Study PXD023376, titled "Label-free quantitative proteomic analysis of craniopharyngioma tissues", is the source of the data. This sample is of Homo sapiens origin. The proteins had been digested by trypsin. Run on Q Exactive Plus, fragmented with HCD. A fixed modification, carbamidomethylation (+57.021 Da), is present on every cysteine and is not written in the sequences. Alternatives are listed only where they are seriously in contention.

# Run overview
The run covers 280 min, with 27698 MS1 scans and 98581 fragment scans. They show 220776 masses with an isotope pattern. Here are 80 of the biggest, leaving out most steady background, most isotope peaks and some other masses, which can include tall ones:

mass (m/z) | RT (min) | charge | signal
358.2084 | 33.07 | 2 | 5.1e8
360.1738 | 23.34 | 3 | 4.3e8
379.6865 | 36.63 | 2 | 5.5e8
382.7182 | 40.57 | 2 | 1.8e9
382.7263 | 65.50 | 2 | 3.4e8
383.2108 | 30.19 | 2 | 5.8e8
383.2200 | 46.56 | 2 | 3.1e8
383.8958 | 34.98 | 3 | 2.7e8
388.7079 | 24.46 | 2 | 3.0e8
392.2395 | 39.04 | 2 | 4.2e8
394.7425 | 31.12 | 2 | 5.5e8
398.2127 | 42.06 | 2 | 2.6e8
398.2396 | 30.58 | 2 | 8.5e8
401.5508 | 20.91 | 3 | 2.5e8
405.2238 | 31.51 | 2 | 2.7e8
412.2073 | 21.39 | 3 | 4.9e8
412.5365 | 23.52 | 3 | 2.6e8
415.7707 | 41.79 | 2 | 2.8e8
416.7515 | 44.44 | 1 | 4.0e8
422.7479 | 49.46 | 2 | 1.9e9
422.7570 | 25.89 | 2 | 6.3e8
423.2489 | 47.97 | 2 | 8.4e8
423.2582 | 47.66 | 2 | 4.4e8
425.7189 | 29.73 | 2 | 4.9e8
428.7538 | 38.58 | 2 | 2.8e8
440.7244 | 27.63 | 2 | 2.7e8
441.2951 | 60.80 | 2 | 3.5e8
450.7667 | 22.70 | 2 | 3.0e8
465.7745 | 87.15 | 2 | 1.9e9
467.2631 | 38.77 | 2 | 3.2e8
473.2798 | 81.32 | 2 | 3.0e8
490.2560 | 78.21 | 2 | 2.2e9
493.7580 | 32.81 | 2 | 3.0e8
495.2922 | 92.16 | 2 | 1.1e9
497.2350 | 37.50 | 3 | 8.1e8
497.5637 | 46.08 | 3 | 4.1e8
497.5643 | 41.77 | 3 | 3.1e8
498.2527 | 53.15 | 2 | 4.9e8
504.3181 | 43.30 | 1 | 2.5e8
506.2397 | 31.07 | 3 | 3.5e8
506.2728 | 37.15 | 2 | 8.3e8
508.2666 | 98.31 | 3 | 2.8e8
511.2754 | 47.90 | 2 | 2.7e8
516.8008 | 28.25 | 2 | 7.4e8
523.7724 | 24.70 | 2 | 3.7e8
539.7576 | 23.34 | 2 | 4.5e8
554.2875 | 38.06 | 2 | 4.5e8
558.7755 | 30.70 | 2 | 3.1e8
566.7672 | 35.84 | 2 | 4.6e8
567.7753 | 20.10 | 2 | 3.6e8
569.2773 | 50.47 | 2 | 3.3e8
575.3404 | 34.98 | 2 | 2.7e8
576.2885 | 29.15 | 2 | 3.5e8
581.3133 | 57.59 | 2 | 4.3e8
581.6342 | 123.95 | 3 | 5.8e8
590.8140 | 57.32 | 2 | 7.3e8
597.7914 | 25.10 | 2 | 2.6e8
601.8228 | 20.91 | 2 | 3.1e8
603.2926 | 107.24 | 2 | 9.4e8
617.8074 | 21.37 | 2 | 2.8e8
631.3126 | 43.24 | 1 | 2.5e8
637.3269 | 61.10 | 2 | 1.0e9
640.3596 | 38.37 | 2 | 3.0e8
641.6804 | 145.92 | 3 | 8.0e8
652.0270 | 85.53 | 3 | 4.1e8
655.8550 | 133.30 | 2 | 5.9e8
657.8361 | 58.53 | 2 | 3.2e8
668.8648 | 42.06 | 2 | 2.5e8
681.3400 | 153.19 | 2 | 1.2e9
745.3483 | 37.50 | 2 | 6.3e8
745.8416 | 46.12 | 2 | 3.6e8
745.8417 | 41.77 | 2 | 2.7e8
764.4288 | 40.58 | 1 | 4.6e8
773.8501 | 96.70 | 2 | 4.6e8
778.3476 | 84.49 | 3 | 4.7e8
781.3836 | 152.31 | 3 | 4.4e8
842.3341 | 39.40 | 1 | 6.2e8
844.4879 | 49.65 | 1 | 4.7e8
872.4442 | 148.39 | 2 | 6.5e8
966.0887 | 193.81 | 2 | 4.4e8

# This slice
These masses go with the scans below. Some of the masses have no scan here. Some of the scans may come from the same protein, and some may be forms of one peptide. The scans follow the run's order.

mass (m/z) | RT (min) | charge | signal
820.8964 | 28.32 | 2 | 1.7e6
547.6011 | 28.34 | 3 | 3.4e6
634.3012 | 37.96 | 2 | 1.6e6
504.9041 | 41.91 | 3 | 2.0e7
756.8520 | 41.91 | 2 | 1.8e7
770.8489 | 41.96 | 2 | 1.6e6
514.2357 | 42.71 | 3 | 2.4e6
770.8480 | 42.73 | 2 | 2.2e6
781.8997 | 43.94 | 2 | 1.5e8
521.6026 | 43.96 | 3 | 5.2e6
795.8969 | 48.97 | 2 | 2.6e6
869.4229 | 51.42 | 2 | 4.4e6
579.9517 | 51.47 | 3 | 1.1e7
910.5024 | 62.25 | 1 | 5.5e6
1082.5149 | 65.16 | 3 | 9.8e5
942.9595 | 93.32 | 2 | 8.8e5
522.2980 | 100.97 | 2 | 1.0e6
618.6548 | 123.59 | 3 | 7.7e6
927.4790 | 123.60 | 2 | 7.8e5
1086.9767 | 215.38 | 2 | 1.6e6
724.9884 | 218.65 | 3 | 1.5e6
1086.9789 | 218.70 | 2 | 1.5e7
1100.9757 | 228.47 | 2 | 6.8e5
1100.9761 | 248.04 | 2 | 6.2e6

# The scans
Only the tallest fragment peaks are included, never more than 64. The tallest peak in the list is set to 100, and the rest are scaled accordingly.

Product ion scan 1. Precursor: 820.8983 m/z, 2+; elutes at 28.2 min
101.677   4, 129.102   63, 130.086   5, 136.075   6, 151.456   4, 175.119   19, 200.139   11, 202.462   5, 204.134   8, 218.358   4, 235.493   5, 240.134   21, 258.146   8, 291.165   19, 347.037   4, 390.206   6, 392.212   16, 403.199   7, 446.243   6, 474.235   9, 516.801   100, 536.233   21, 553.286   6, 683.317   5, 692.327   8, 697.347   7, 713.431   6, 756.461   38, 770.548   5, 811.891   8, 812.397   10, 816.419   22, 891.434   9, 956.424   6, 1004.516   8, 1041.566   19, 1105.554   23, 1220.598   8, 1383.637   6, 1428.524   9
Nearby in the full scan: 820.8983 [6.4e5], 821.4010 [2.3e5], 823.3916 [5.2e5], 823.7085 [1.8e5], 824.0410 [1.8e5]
Proposed sequence: KEYDTLGHSAFTSGK (0.99)
Interpreted peaks: 204.134 = y2, 291.165 = y3, 392.212 = y4, 697.347 = y7, 891.434 = y9, 1004.516 = y10, 1105.554 = y11, 553.286 = y11(2+), 1220.598 = y12, 1383.637 = y13, 692.327 = y13(2+), 258.146 = b2, 536.233 = b4, 129.102 = y1-18, 130.086 = y1-17, 683.317 = y13-18(2+), 240.134 = b2-18, 403.199 = b3-18, 811.891 = prec-18(2+), 812.397 = prec-17(2+), 136.075 = immonium Y

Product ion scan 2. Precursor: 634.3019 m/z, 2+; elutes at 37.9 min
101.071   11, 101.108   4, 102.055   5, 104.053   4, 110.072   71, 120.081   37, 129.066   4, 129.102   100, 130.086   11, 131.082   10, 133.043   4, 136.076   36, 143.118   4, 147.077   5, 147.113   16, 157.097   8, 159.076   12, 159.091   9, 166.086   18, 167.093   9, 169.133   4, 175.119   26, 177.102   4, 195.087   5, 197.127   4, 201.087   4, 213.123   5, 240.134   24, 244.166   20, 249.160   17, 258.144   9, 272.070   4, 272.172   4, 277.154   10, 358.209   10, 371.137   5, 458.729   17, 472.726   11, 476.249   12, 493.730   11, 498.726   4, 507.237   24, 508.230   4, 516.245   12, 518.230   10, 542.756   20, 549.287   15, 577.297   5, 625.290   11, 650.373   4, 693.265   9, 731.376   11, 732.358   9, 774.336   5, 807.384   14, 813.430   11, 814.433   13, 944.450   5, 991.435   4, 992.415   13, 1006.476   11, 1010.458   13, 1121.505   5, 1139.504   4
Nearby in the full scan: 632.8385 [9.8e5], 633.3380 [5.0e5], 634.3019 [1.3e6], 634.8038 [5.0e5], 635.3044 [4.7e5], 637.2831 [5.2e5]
Relative to scan 1, the neutral mass is about 373.19 Da lighter. The peaks in common include that scan's b2. Moved by the same mass: scan 1's y9 to 518.230 (y5 here), y11 to 732.358 (y7 here), y13 to 1010.458 (y9 here).
Proposed sequence: KEYDTLGHSAF (0.99)
Interpreted peaks: 166.086 = y1, 518.230 = y5, 732.358 = y7, 1010.458 = y9, 1139.504 = y10, 258.144 = b2, 807.384 = b7, 944.450 = b8, 472.726 = b8(2+), 516.245 = b9(2+), 1121.505 = y10-18, 240.134 = b2-18, 507.237 = b9-18(2+), 542.756 = b10-18(2+), 101.108 = a1, 625.290 = prec-18(2+), 131.082 = int SA-28, 159.076 = int SA, 167.093 = int GH-28, 195.087 = int GH, 102.055 = immonium E, 110.072 = immonium H, 120.081 = immonium F, 136.076 = immonium Y

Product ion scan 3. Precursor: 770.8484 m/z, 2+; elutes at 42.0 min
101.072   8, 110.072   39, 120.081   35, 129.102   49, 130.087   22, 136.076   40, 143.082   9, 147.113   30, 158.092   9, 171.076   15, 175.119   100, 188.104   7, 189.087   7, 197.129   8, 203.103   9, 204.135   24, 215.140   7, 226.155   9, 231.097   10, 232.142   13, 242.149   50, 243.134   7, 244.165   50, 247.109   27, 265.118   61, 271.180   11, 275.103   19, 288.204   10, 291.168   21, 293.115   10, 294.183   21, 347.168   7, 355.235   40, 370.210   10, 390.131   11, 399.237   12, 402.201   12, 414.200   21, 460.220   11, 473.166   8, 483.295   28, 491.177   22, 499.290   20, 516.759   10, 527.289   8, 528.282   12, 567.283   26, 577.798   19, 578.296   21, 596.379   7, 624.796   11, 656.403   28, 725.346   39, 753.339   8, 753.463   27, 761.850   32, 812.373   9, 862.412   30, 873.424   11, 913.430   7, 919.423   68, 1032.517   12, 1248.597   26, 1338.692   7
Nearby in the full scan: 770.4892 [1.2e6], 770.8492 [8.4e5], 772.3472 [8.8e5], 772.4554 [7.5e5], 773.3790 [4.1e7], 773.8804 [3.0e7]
Proposed sequence: EYDTLGHSAFT[Formyl]SGK (0.70); or EYDTLGHS[Formyl]AFTSGK (0.15)
Interpreted peaks (best match): 147.113 = y1, 204.135 = y2, 291.168 = y3, 567.283 = y5, 725.346 = y7, 862.412 = y8, 919.423 = y9, 460.220 = y9(2+), 1032.517 = y10, 516.759 = y10(2+), 1248.597 = y12, 624.796 = y12(2+), 293.115 = b2, 129.102 = y1-18, 130.087 = y1-17, 402.201 = y4-18, 275.103 = b2-18, 390.131 = b3-18, 491.177 = b4-18, 265.118 = a2, 761.850 = prec-18(2+), 197.129 = int TL-18, 215.140 = int TL, 110.072 = immonium H, 120.081 = immonium F, 136.076 = immonium Y

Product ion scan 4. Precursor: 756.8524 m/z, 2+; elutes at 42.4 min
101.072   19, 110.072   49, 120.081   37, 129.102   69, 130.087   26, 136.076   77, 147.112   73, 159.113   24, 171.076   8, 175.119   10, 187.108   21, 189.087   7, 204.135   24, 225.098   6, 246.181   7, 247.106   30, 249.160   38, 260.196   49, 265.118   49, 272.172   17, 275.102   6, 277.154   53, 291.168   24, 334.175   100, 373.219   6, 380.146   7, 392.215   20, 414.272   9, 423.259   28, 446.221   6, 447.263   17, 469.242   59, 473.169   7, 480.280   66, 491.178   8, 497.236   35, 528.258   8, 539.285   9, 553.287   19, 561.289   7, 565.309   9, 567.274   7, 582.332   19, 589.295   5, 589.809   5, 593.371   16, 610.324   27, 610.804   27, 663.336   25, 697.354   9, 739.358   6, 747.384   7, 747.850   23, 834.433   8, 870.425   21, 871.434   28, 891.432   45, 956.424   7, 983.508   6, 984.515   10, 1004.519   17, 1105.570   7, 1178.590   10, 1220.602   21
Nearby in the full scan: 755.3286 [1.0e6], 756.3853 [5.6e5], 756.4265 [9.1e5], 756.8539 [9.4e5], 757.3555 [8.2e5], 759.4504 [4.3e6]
Relative to scan 1, the neutral mass is about 128.09 Da lighter. Shared peaks include that scan's y3, y4, y7, y9, y10, y11, y11(2+) and y12.
Proposed sequence: EYDTLGHSAFTSGK (0.99)
Interpreted peaks: 147.112 = y1, 204.135 = y2, 291.168 = y3, 392.215 = y4, 539.285 = y5, 610.324 = y6, 697.354 = y7, 891.432 = y9, 446.221 = y9(2+), 1004.519 = y10, 1105.570 = y11, 553.287 = y11(2+), 1220.602 = y12, 610.804 = y12(2+), 129.102 = y1-18, 130.087 = y1-17, 187.108 = y2-17, 275.102 = b2-18, 491.178 = b4-18, 265.118 = a2, 380.146 = a3, 747.850 = prec-18(2+), 171.076 = int TS-18, 189.087 = int TS, 225.098 = int HS, 110.072 = immonium H, 120.081 = immonium F, 136.076 = immonium Y

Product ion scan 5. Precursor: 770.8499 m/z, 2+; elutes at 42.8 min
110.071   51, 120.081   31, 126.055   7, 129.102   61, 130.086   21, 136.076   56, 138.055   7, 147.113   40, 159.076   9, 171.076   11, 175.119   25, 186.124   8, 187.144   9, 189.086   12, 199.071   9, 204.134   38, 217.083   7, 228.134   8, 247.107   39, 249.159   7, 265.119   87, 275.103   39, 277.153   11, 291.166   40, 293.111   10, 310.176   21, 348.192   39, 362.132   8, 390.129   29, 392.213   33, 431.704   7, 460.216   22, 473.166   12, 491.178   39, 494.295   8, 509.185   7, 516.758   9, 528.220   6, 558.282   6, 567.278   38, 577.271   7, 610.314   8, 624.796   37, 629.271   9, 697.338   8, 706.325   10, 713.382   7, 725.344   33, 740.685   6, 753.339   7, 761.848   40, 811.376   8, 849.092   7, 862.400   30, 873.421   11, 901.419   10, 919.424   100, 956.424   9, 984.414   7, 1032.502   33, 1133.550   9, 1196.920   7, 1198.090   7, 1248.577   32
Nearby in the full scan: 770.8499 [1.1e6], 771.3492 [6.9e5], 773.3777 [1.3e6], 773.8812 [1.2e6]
Compared with scan 4, the neutral mass is about 28.00 Da heavier. The peaks in common include that scan's y1, y2, y3, y4 and y6. Moved by the same mass, divided by the ion's charge: scan 4's y7 to 725.344, y9 to 919.424, y9(2+) to 460.216, y10 to 1032.502, y11 to 1133.550.
Proposed sequence: EYDTLGHS[Formyl]AFTSGK (0.85)
Interpreted peaks: 147.113 = y1, 204.134 = y2, 291.166 = y3, 392.213 = y4, 610.314 = y6, 725.344 = y7, 862.400 = y8, 431.704 = y8(2+), 919.424 = y9, 460.216 = y9(2+), 1032.502 = y10, 516.758 = y10(2+), 1133.550 = y11, 567.278 = y11(2+), 1248.577 = y12, 624.796 = y12(2+), 706.325 = y13(2+), 293.111 = b2, 509.185 = b4, 129.102 = y1-18, 130.086 = y1-17, 186.124 = y2-18, 901.419 = y9-18, 558.282 = y11-18(2+), 275.103 = b2-18, 390.129 = b3-18, 491.178 = b4-18, 984.414 = b9-18, 265.119 = a2, 761.848 = prec-18(2+), 171.076 = int TS-18, 189.086 = int TS, 199.071 = int DT-18, 217.083 = int DT, 110.071 = immonium H, 120.081 = immonium F, 136.076 = immonium Y

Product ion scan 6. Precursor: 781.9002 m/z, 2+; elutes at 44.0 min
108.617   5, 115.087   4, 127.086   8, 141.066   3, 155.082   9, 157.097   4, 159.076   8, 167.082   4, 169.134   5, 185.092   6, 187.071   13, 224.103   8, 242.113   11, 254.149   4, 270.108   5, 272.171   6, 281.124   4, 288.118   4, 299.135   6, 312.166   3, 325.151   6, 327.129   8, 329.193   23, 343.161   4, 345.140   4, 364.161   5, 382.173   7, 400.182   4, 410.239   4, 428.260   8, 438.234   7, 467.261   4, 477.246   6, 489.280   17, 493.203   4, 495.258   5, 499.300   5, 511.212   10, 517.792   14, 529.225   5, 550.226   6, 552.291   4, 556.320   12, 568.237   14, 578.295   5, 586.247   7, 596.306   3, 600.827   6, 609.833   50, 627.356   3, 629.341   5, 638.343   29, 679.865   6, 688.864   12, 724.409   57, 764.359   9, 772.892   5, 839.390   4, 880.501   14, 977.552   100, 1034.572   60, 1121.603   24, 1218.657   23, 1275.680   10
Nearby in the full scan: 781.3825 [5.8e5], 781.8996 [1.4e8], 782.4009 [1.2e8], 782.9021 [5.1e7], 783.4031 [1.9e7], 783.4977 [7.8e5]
Proposed sequence: GETGPSGPVGPAGAVGPR (0.99)
Interpreted peaks: 272.171 = y2, 329.193 = y3, 428.260 = y4, 499.300 = y5, 556.320 = y6, 627.356 = y7, 724.409 = y8, 880.501 = y10, 977.552 = y11, 489.280 = y11(2+), 1034.572 = y12, 517.792 = y12(2+), 1121.603 = y13, 1218.657 = y14, 609.833 = y14(2+), 1275.680 = y15, 638.343 = y15(2+), 688.864 = y16(2+), 187.071 = b2, 288.118 = b3, 345.140 = b4, 529.225 = b6, 586.247 = b7, 839.390 = b10, 312.166 = y3-17, 600.827 = y14-18(2+), 629.341 = y15-18(2+), 679.865 = y16-18(2+), 270.108 = b3-18, 327.129 = b4-18, 511.212 = b6-18, 568.237 = b7-18, 764.359 = b9-18, 159.076 = a2, 772.892 = prec-18(2+), 127.086 = int GP-28, 155.082 = int GP, 157.097 = int VG, 167.082 = int PS-18, 185.092 = int PS, 224.103 = int GPS-18, 242.113 = int GPS, 254.149 = int GPV, 299.135 = int GPSG, 343.161 = int TGPS, 438.234 = int PSGPV, 495.258 = int PSGPVG

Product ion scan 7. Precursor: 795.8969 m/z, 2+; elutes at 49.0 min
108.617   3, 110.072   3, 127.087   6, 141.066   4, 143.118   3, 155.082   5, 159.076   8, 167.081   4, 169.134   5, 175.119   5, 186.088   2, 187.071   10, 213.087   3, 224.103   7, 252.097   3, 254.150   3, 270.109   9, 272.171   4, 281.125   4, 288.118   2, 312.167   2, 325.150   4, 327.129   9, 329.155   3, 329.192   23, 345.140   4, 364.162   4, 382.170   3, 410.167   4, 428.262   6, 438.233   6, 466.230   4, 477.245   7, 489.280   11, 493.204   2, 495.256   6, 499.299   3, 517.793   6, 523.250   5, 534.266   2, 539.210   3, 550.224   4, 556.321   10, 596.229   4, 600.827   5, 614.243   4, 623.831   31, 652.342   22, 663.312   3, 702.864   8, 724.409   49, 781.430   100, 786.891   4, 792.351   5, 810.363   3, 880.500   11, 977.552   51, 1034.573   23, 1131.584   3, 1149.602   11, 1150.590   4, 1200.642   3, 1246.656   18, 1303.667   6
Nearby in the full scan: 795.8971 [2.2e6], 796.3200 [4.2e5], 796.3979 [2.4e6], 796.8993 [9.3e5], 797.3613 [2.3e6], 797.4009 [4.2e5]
Compared with scan 6, this peptide measures about 27.99 Da heavier. The peaks in common include scan 6's y5, y6, y8, y10, y11, y11(2+), y12 and y12(2+). Moved by the same mass, divided by the ion's charge: that scan's b7 to 614.243, y13 to 1149.602, y14 to 1246.656, y14(2+) to 623.831, y15 to 1303.667.
Proposed sequence: GETGPS[Formyl]GPVGPAGAVGPR (0.90)
Interpreted peaks: 175.119 = y1, 272.171 = y2, 329.192 = y3, 428.262 = y4, 499.299 = y5, 556.321 = y6, 724.409 = y8, 781.430 = y9, 880.500 = y10, 977.552 = y11, 489.280 = y11(2+), 1034.573 = y12, 517.793 = y12(2+), 1149.602 = y13, 1246.656 = y14, 623.831 = y14(2+), 1303.667 = y15, 652.342 = y15(2+), 702.864 = y16(2+), 187.071 = b2, 288.118 = b3, 345.140 = b4, 614.243 = b7, 810.363 = b9, 312.167 = y3-17, 1131.584 = y13-18, 270.109 = b3-18, 327.129 = b4-18, 539.210 = b6-18, 596.229 = b7-18, 792.351 = b9-18, 159.076 = a2, 786.891 = prec-18(2+), 127.087 = int GP-28, 155.082 = int GP, 213.087 = int PS[Formyl], 254.150 = int GPV, 466.230 = int PS[Formyl]GPV, 523.250 = int PS[Formyl]GPVG

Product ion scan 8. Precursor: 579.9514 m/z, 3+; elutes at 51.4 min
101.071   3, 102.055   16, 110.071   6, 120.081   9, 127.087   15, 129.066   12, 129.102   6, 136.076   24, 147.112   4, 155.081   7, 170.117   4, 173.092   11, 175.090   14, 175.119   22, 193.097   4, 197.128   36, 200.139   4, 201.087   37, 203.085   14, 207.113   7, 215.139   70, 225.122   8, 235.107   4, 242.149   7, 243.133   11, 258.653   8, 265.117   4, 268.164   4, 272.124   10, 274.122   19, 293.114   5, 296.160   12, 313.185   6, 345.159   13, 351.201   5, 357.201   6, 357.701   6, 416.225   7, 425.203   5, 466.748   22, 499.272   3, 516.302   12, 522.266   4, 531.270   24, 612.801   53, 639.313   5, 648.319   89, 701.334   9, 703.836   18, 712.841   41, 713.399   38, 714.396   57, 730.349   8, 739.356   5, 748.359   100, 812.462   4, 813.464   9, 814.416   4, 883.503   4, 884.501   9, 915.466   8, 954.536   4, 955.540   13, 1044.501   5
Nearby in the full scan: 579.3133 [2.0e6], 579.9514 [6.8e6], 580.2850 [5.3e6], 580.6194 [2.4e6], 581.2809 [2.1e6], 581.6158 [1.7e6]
Proposed sequence: EIAEAYETLSDANRR (0.99)
Interpreted peaks: 175.119 = y1, 516.302 = y4, 258.653 = y4(2+), 416.225 = y7(2+), 466.748 = y8(2+), 531.270 = y9(2+), 612.801 = y10(2+), 648.319 = y11(2+), 712.841 = y12(2+), 748.359 = y13(2+), 243.133 = b2, 499.272 = y4-17, 701.334 = y6-17, 814.416 = y7-17, 915.466 = y8-17, 1044.501 = y9-17, 522.266 = y9-18(2+), 639.313 = y11-18(2+), 703.836 = y12-18(2+), 739.356 = y13-18(2+), 225.122 = b2-18, 296.160 = b3-18, 425.203 = b4-18, 102.055 = a1, 215.139 = a2, 173.092 = int AE-28, 201.087 = int AE, 207.113 = int AY-28, 235.107 = int AY, 265.117 = int YE-28, 272.124 = int AEA, 293.114 = int YE, 136.076 = immonium Y
Likely also present: AMAAVPQDVVR, charge 2, m/z 578.81; its peaks: 203.085 = b2, 274.122 = b3, 345.159 = b4, 812.462 = y7, 883.503 = y8, 954.536 = y9

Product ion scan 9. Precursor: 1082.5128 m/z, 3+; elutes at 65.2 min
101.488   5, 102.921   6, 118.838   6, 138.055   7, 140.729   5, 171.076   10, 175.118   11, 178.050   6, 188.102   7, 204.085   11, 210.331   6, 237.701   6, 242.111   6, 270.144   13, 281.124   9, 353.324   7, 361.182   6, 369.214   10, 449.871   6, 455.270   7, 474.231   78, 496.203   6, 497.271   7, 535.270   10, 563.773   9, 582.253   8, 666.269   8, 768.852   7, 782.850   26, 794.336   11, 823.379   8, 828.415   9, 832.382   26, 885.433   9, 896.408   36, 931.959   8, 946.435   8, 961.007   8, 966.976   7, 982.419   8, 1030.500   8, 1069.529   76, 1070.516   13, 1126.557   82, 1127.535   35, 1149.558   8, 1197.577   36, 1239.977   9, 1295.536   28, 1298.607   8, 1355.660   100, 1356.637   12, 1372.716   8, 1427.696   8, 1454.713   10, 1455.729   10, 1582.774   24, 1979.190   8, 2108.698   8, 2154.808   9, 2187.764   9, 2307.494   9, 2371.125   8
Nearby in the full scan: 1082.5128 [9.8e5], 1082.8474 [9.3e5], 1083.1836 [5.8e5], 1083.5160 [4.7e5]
Proposed sequence: GPSGP[Oxidation]P[Oxidation]GP[Oxidation]DGNKGEP[Oxidation]GVVGAVGTAGPSGPSGLP[Oxidation]GER (0.35)
Interpreted peaks: 175.118 = y1, 361.182 = y3, 474.231 = y4, 828.415 = y8, 885.433 = y9, 1069.529 = y11, 535.270 = y11(2+), 1126.557 = y12, 563.773 = y12(2+), 1197.577 = y13, 1355.660 = y15, 1454.713 = y16, 1582.774 = y18, 242.111 = b3, 582.253 = b7, 1295.536 = b14, 782.850 = b17(2+), 832.382 = b18(2+), 896.408 = b20(2+), 966.976 = y22-18(2+), 281.124 = b4-18, 823.379 = b18-18(2+), 171.076 = int GP[Oxidation], 270.144 = int P[Oxidation]GV, 369.214 = int P[Oxidation]GVV, 497.271 = int P[Oxidation]GVVGA

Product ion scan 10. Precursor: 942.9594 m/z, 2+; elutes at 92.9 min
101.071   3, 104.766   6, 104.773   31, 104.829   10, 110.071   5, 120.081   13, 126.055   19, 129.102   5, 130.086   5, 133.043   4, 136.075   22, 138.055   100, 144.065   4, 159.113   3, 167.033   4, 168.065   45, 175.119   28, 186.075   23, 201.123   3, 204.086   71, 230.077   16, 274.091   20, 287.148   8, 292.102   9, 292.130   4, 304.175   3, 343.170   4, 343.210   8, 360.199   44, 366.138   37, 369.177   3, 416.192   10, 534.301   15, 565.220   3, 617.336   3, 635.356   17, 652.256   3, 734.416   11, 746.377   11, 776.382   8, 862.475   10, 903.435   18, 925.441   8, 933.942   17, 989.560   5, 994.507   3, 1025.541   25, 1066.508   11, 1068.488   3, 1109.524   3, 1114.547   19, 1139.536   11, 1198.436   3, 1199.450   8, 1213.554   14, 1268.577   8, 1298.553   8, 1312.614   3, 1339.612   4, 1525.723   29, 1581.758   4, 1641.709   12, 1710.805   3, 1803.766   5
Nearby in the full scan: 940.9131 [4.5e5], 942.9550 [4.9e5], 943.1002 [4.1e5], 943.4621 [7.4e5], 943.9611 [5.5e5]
Proposed sequence: FREIAEAYETLSDANR (0.99)
Interpreted peaks: 175.119 = y1, 360.199 = y3, 776.382 = y7, 1068.488 = y9, 1139.536 = y10, 1268.577 = y11, 1339.612 = y12, 1581.758 = y14, 304.175 = b2, 617.336 = b5, 746.377 = b6, 1109.524 = b9, 1525.723 = b13, 1710.805 = b15, 343.170 = y3-17, 287.148 = b2-17, 416.192 = b3-17, 933.942 = prec-18(2+), 120.081 = immonium F, 136.075 = immonium Y

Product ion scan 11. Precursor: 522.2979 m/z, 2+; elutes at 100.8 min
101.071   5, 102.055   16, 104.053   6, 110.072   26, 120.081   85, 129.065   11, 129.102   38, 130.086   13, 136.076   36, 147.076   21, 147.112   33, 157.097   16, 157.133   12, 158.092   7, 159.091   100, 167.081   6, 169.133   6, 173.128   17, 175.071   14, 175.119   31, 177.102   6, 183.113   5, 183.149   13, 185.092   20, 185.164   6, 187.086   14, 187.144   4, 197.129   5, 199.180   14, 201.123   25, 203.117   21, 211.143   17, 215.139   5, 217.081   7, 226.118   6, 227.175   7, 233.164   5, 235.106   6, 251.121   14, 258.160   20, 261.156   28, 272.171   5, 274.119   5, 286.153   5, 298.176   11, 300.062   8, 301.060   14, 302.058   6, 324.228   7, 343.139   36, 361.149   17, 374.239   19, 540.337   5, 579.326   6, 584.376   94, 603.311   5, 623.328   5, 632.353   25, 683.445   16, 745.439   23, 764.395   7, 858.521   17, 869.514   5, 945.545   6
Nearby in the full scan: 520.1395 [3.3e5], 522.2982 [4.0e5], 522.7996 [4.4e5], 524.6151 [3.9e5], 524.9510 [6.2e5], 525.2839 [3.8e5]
Proposed sequence: SSWVPLLNK (0.99)
Interpreted peaks: 147.112 = y1, 261.156 = y2, 374.239 = y3, 584.376 = y5, 683.445 = y6, 869.514 = y7, 175.071 = b2, 361.149 = b3, 129.102 = y1-18, 130.086 = y1-17, 343.139 = b3-18, 147.076 = a2, 324.228 = int PLL, 159.091 = immonium W

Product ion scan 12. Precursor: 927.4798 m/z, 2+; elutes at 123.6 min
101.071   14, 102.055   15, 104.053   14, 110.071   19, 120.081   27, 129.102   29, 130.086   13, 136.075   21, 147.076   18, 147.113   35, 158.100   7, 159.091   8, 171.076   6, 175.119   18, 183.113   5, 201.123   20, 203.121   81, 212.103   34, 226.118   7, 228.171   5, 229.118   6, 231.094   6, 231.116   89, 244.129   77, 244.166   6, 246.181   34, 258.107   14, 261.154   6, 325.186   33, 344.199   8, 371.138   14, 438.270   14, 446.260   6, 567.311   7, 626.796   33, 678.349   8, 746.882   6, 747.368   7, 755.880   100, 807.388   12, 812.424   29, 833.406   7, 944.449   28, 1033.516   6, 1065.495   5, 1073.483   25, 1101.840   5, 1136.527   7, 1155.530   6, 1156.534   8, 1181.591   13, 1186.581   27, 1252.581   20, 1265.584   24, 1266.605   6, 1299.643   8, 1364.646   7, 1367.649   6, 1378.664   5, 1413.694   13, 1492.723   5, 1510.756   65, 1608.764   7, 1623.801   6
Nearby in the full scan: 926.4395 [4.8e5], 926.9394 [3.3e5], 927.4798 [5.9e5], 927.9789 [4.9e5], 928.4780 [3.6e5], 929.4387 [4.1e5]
Proposed sequence: MVLPNLLEHETMAEVK (0.99)
Interpreted peaks: 147.113 = y1, 246.181 = y2, 446.260 = y4, 678.349 = y6, 807.388 = y7, 944.449 = y8, 1073.483 = y9, 1186.581 = y10, 1413.694 = y12, 1510.756 = y13, 755.880 = y13(2+), 812.424 = y14(2+), 231.116 = b2, 344.199 = b3, 1608.764 = b14, 129.102 = y1-18, 130.086 = y1-17, 228.171 = y2-18, 746.882 = y13-18(2+), 747.368 = y13-17(2+), 203.121 = a2, 201.123 = int EV-28, 212.103 = int PN, 229.118 = int EV, 325.186 = int LPN, 438.270 = int LPNL, 567.311 = int PNLLE, 102.055 = immonium E, 104.053 = immonium M, 110.071 = immonium H

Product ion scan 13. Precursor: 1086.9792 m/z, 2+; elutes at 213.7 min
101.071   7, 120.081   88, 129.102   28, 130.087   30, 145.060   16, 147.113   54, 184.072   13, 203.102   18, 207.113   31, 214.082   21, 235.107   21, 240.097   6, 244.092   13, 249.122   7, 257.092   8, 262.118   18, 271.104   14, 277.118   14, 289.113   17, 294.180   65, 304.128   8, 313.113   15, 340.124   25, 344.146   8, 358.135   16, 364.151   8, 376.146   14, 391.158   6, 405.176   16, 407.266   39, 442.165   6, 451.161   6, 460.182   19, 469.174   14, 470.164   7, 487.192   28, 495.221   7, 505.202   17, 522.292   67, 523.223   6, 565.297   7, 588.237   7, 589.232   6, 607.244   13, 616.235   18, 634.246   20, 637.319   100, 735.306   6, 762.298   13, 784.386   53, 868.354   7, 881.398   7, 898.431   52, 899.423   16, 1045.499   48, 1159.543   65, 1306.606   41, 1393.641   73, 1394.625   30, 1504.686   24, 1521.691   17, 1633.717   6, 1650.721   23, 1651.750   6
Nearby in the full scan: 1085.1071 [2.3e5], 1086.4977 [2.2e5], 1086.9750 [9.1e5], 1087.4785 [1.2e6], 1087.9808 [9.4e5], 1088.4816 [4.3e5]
Proposed sequence: GSGSSFEQSFNFNFDDLFK (0.99)
Interpreted peaks: 147.113 = y1, 294.180 = y2, 407.266 = y3, 522.292 = y4, 637.319 = y5, 784.386 = y6, 898.431 = y7, 1045.499 = y8, 1159.543 = y9, 1306.606 = y10, 1393.641 = y11, 1521.691 = y12, 145.060 = b2, 289.113 = b4, 376.146 = b5, 129.102 = y1-18, 130.087 = y1-17, 881.398 = y7-17, 1504.686 = y12-17, 1633.717 = y13-17, 184.072 = b3-18, 271.104 = b4-18, 358.135 = b5-18, 505.202 = b6-18, 634.246 = b7-18, 762.298 = b8-18, 207.113 = int SF-28, 235.107 = int SF, 249.122 = int FE-28, 262.118 = int FN, 277.118 = int FE, 344.146 = int DDL, 364.151 = int SFE, 405.176 = int FEQ, 101.071 = immonium Q, 120.081 = immonium F

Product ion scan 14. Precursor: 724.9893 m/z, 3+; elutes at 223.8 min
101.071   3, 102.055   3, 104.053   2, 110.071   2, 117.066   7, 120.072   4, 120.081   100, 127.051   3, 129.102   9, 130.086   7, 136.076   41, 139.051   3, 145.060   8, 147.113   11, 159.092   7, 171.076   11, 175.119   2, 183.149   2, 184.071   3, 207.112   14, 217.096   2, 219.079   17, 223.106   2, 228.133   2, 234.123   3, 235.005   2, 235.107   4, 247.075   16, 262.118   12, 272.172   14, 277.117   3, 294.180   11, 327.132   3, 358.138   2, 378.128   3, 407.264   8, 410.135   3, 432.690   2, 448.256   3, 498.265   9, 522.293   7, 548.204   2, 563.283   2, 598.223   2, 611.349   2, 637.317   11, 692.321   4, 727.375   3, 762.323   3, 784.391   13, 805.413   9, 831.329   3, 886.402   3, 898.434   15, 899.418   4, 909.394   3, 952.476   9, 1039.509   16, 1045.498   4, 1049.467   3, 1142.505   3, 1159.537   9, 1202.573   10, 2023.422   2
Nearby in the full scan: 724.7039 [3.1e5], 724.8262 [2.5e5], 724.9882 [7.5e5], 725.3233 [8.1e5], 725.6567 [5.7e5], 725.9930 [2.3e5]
Same neutral mass as scan 13, at another charge, but 10 min later. The peaks in common include scan 13's y2, y3, y4, y5, y6, y7, y8 and y9.
Proposed sequence: GSGSSFEQSFNFNFDDLFK (0.99)
Interpreted peaks: 147.113 = y1, 294.180 = y2, 407.264 = y3, 522.293 = y4, 637.317 = y5, 784.391 = y6, 898.434 = y7, 1045.498 = y8, 1159.537 = y9, 899.418 = y14(2+), 145.060 = b2, 129.102 = y1-18, 130.086 = y1-17, 1142.505 = y9-17, 1049.467 = y18-18(2+), 127.051 = b2-18, 184.071 = b3-18, 358.138 = b5-18, 117.066 = a2, 207.112 = int SF-28, 217.096 = int SF-18, 234.123 = int FN-28, 235.107 = int SF, 262.118 = int FN, 277.117 = int FE, 378.128 = int FDD, 101.071 = immonium Q, 102.055 = immonium E, 120.081 = immonium F

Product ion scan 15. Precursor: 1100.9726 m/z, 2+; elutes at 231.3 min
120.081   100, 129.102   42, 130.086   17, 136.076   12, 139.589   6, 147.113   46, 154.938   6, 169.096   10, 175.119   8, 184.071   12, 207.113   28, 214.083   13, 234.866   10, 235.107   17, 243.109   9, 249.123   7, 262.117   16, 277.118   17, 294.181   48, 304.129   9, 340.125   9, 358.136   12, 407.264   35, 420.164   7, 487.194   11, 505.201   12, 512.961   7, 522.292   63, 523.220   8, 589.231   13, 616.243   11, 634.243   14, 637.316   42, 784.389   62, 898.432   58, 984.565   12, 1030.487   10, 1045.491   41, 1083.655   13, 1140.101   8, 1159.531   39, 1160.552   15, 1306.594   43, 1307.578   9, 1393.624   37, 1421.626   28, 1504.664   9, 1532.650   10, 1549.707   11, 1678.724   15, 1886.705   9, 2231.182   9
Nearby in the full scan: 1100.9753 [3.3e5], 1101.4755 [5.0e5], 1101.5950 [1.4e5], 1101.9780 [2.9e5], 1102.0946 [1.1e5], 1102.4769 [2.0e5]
Relative to scan 14, this peptide measures about 27.98 Da heavier. Shared peaks include scan 14's y2, y3, y4, y5, y6, y7, y8 and y9.
Proposed sequence: GSGSSFEQS[Formyl]FNFNFDDLFK (0.85)
Interpreted peaks: 147.113 = y1, 294.181 = y2, 407.264 = y3, 522.292 = y4, 637.316 = y5, 784.389 = y6, 898.432 = y7, 1045.491 = y8, 1159.531 = y9, 1306.594 = y10, 1421.626 = y11, 1549.707 = y12, 1678.724 = y13, 523.220 = b6, 129.102 = y1-18, 130.086 = y1-17, 1532.650 = y12-17, 184.071 = b3-18, 358.136 = b5-18, 505.201 = b6-18, 634.243 = b7-18, 207.113 = int SF-28, 235.107 = int SF, 249.123 = int FE-28, 262.117 = int FN, 277.118 = int FE, 120.081 = immonium F

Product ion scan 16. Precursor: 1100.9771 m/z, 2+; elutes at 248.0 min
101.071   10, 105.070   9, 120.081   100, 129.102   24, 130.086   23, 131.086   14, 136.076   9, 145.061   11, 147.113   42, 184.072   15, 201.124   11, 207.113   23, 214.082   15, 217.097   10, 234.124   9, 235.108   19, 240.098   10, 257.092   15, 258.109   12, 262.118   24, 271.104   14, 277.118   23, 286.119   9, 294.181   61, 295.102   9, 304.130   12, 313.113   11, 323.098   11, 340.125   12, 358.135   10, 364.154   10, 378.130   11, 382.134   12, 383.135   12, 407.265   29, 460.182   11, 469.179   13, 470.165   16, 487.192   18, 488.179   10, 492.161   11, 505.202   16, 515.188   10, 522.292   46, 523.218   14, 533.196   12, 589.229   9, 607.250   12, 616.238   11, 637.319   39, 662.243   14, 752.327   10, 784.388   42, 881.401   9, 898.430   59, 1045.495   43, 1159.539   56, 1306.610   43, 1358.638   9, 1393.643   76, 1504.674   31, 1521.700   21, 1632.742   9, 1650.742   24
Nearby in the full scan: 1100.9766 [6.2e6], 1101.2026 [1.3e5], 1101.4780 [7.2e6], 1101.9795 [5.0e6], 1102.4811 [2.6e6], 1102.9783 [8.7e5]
The same precursor as scan 15, but 17 min later. A modification may sit on another residue here, which would move the fragments between the two sites. Shared peaks include scan 15's y3, y4, y5, y6, y7, y8, y9 and y10.
Proposed sequence: GSGSS[Formyl]FEQSFNFNFDDLFK (0.80)
Interpreted peaks: 147.113 = y1, 294.181 = y2, 407.265 = y3, 522.292 = y4, 637.319 = y5, 784.388 = y6, 898.430 = y7, 1045.495 = y8, 1159.539 = y9, 1306.610 = y10, 1393.643 = y11, 1521.700 = y12, 1650.742 = y13, 145.061 = b2, 129.102 = y1-18, 130.086 = y1-17, 881.401 = y7-17, 1504.674 = y12-17, 1632.742 = y13-18, 184.072 = b3-18, 271.104 = b4-18, 533.196 = b6-18, 662.243 = b7-18, 207.113 = int SF-28, 217.097 = int SF-18, 234.124 = int FN-28, 235.108 = int SF, 240.098 = int EQ-18, 258.109 = int EQ, 262.118 = int FN, 277.118 = int FE, 378.130 = int FDD, 101.071 = immonium Q, 120.081 = immonium F

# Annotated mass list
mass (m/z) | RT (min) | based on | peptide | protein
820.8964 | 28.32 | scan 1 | KEYDTLGHSAFTSGK | DNAJB9
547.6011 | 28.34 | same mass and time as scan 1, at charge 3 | KEYDTLGHSAFTSGK | DNAJB9
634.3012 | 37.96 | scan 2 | KEYDTLGHSAF | DNAJB9
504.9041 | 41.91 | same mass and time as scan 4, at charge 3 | EYDTLGHSAFTSGK | DNAJB9
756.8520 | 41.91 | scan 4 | EYDTLGHSAFTSGK | DNAJB9
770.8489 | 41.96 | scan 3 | EYDTLGHSAFT[Formyl]SGK (site uncertain) | DNAJB9
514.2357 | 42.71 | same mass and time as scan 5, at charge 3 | EYDTLGHS[Formyl]AFTSGK | DNAJB9
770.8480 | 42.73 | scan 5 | EYDTLGHS[Formyl]AFTSGK | DNAJB9
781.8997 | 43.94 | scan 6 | GETGPSGPVGPAGAVGPR | COL1A2
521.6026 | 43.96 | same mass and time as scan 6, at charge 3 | GETGPSGPVGPAGAVGPR | COL1A2
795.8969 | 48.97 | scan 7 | GETGPS[Formyl]GPVGPAGAVGPR | COL1A2
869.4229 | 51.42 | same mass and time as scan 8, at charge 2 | EIAEAYETLSDANRR | DNAJB9
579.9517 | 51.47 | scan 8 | EIAEAYETLSDANRR | DNAJB9
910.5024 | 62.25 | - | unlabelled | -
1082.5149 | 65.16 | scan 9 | GPSGP[Oxidation]P[Oxidation]GP[Oxidation]DGNKGEP[Oxidation]GVVGAVGTAGPSGPSGLP[Oxidation]GER (only a guess) | COL1A2, if the peptide is right
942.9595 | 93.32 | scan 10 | FREIAEAYETLSDANR | DNAJB9
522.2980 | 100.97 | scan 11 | SSWVPLLNK | SFRP1
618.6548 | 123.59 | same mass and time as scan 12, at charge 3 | MVLPNLLEHETMAEVK | SFRP1
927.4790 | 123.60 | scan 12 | MVLPNLLEHETMAEVK | SFRP1
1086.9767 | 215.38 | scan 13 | GSGSSFEQSFNFNFDDLFK | DNAJB9
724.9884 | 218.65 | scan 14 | GSGSSFEQSFNFNFDDLFK | DNAJB9
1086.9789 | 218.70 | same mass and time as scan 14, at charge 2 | GSGSSFEQSFNFNFDDLFK | DNAJB9
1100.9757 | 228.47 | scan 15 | GSGSSFEQS[Formyl]FNFNFDDLFK | DNAJB9
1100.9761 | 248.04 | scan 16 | GSGSS[Formyl]FEQSFNFNFDDLFK (uncertain) | DNAJB9, if the peptide is right

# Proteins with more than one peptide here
- Scans 1, 2, 3, 4, 5, 8, 10, 13, 14 and 15: 6 peptides of DnaJ homolog subfamily B member 9 (DNAJB9, Q9UBS3). These scans cover residues 67-98 and 102-120 of its 223 residues. Scan 16 may belong here too.
- Scans 11 and 12: 2 peptides of Secreted frizzled-related protein 1 (SFRP1, Q8N474). These scans cover residues 76-91 and 95-103 of its 314 residues.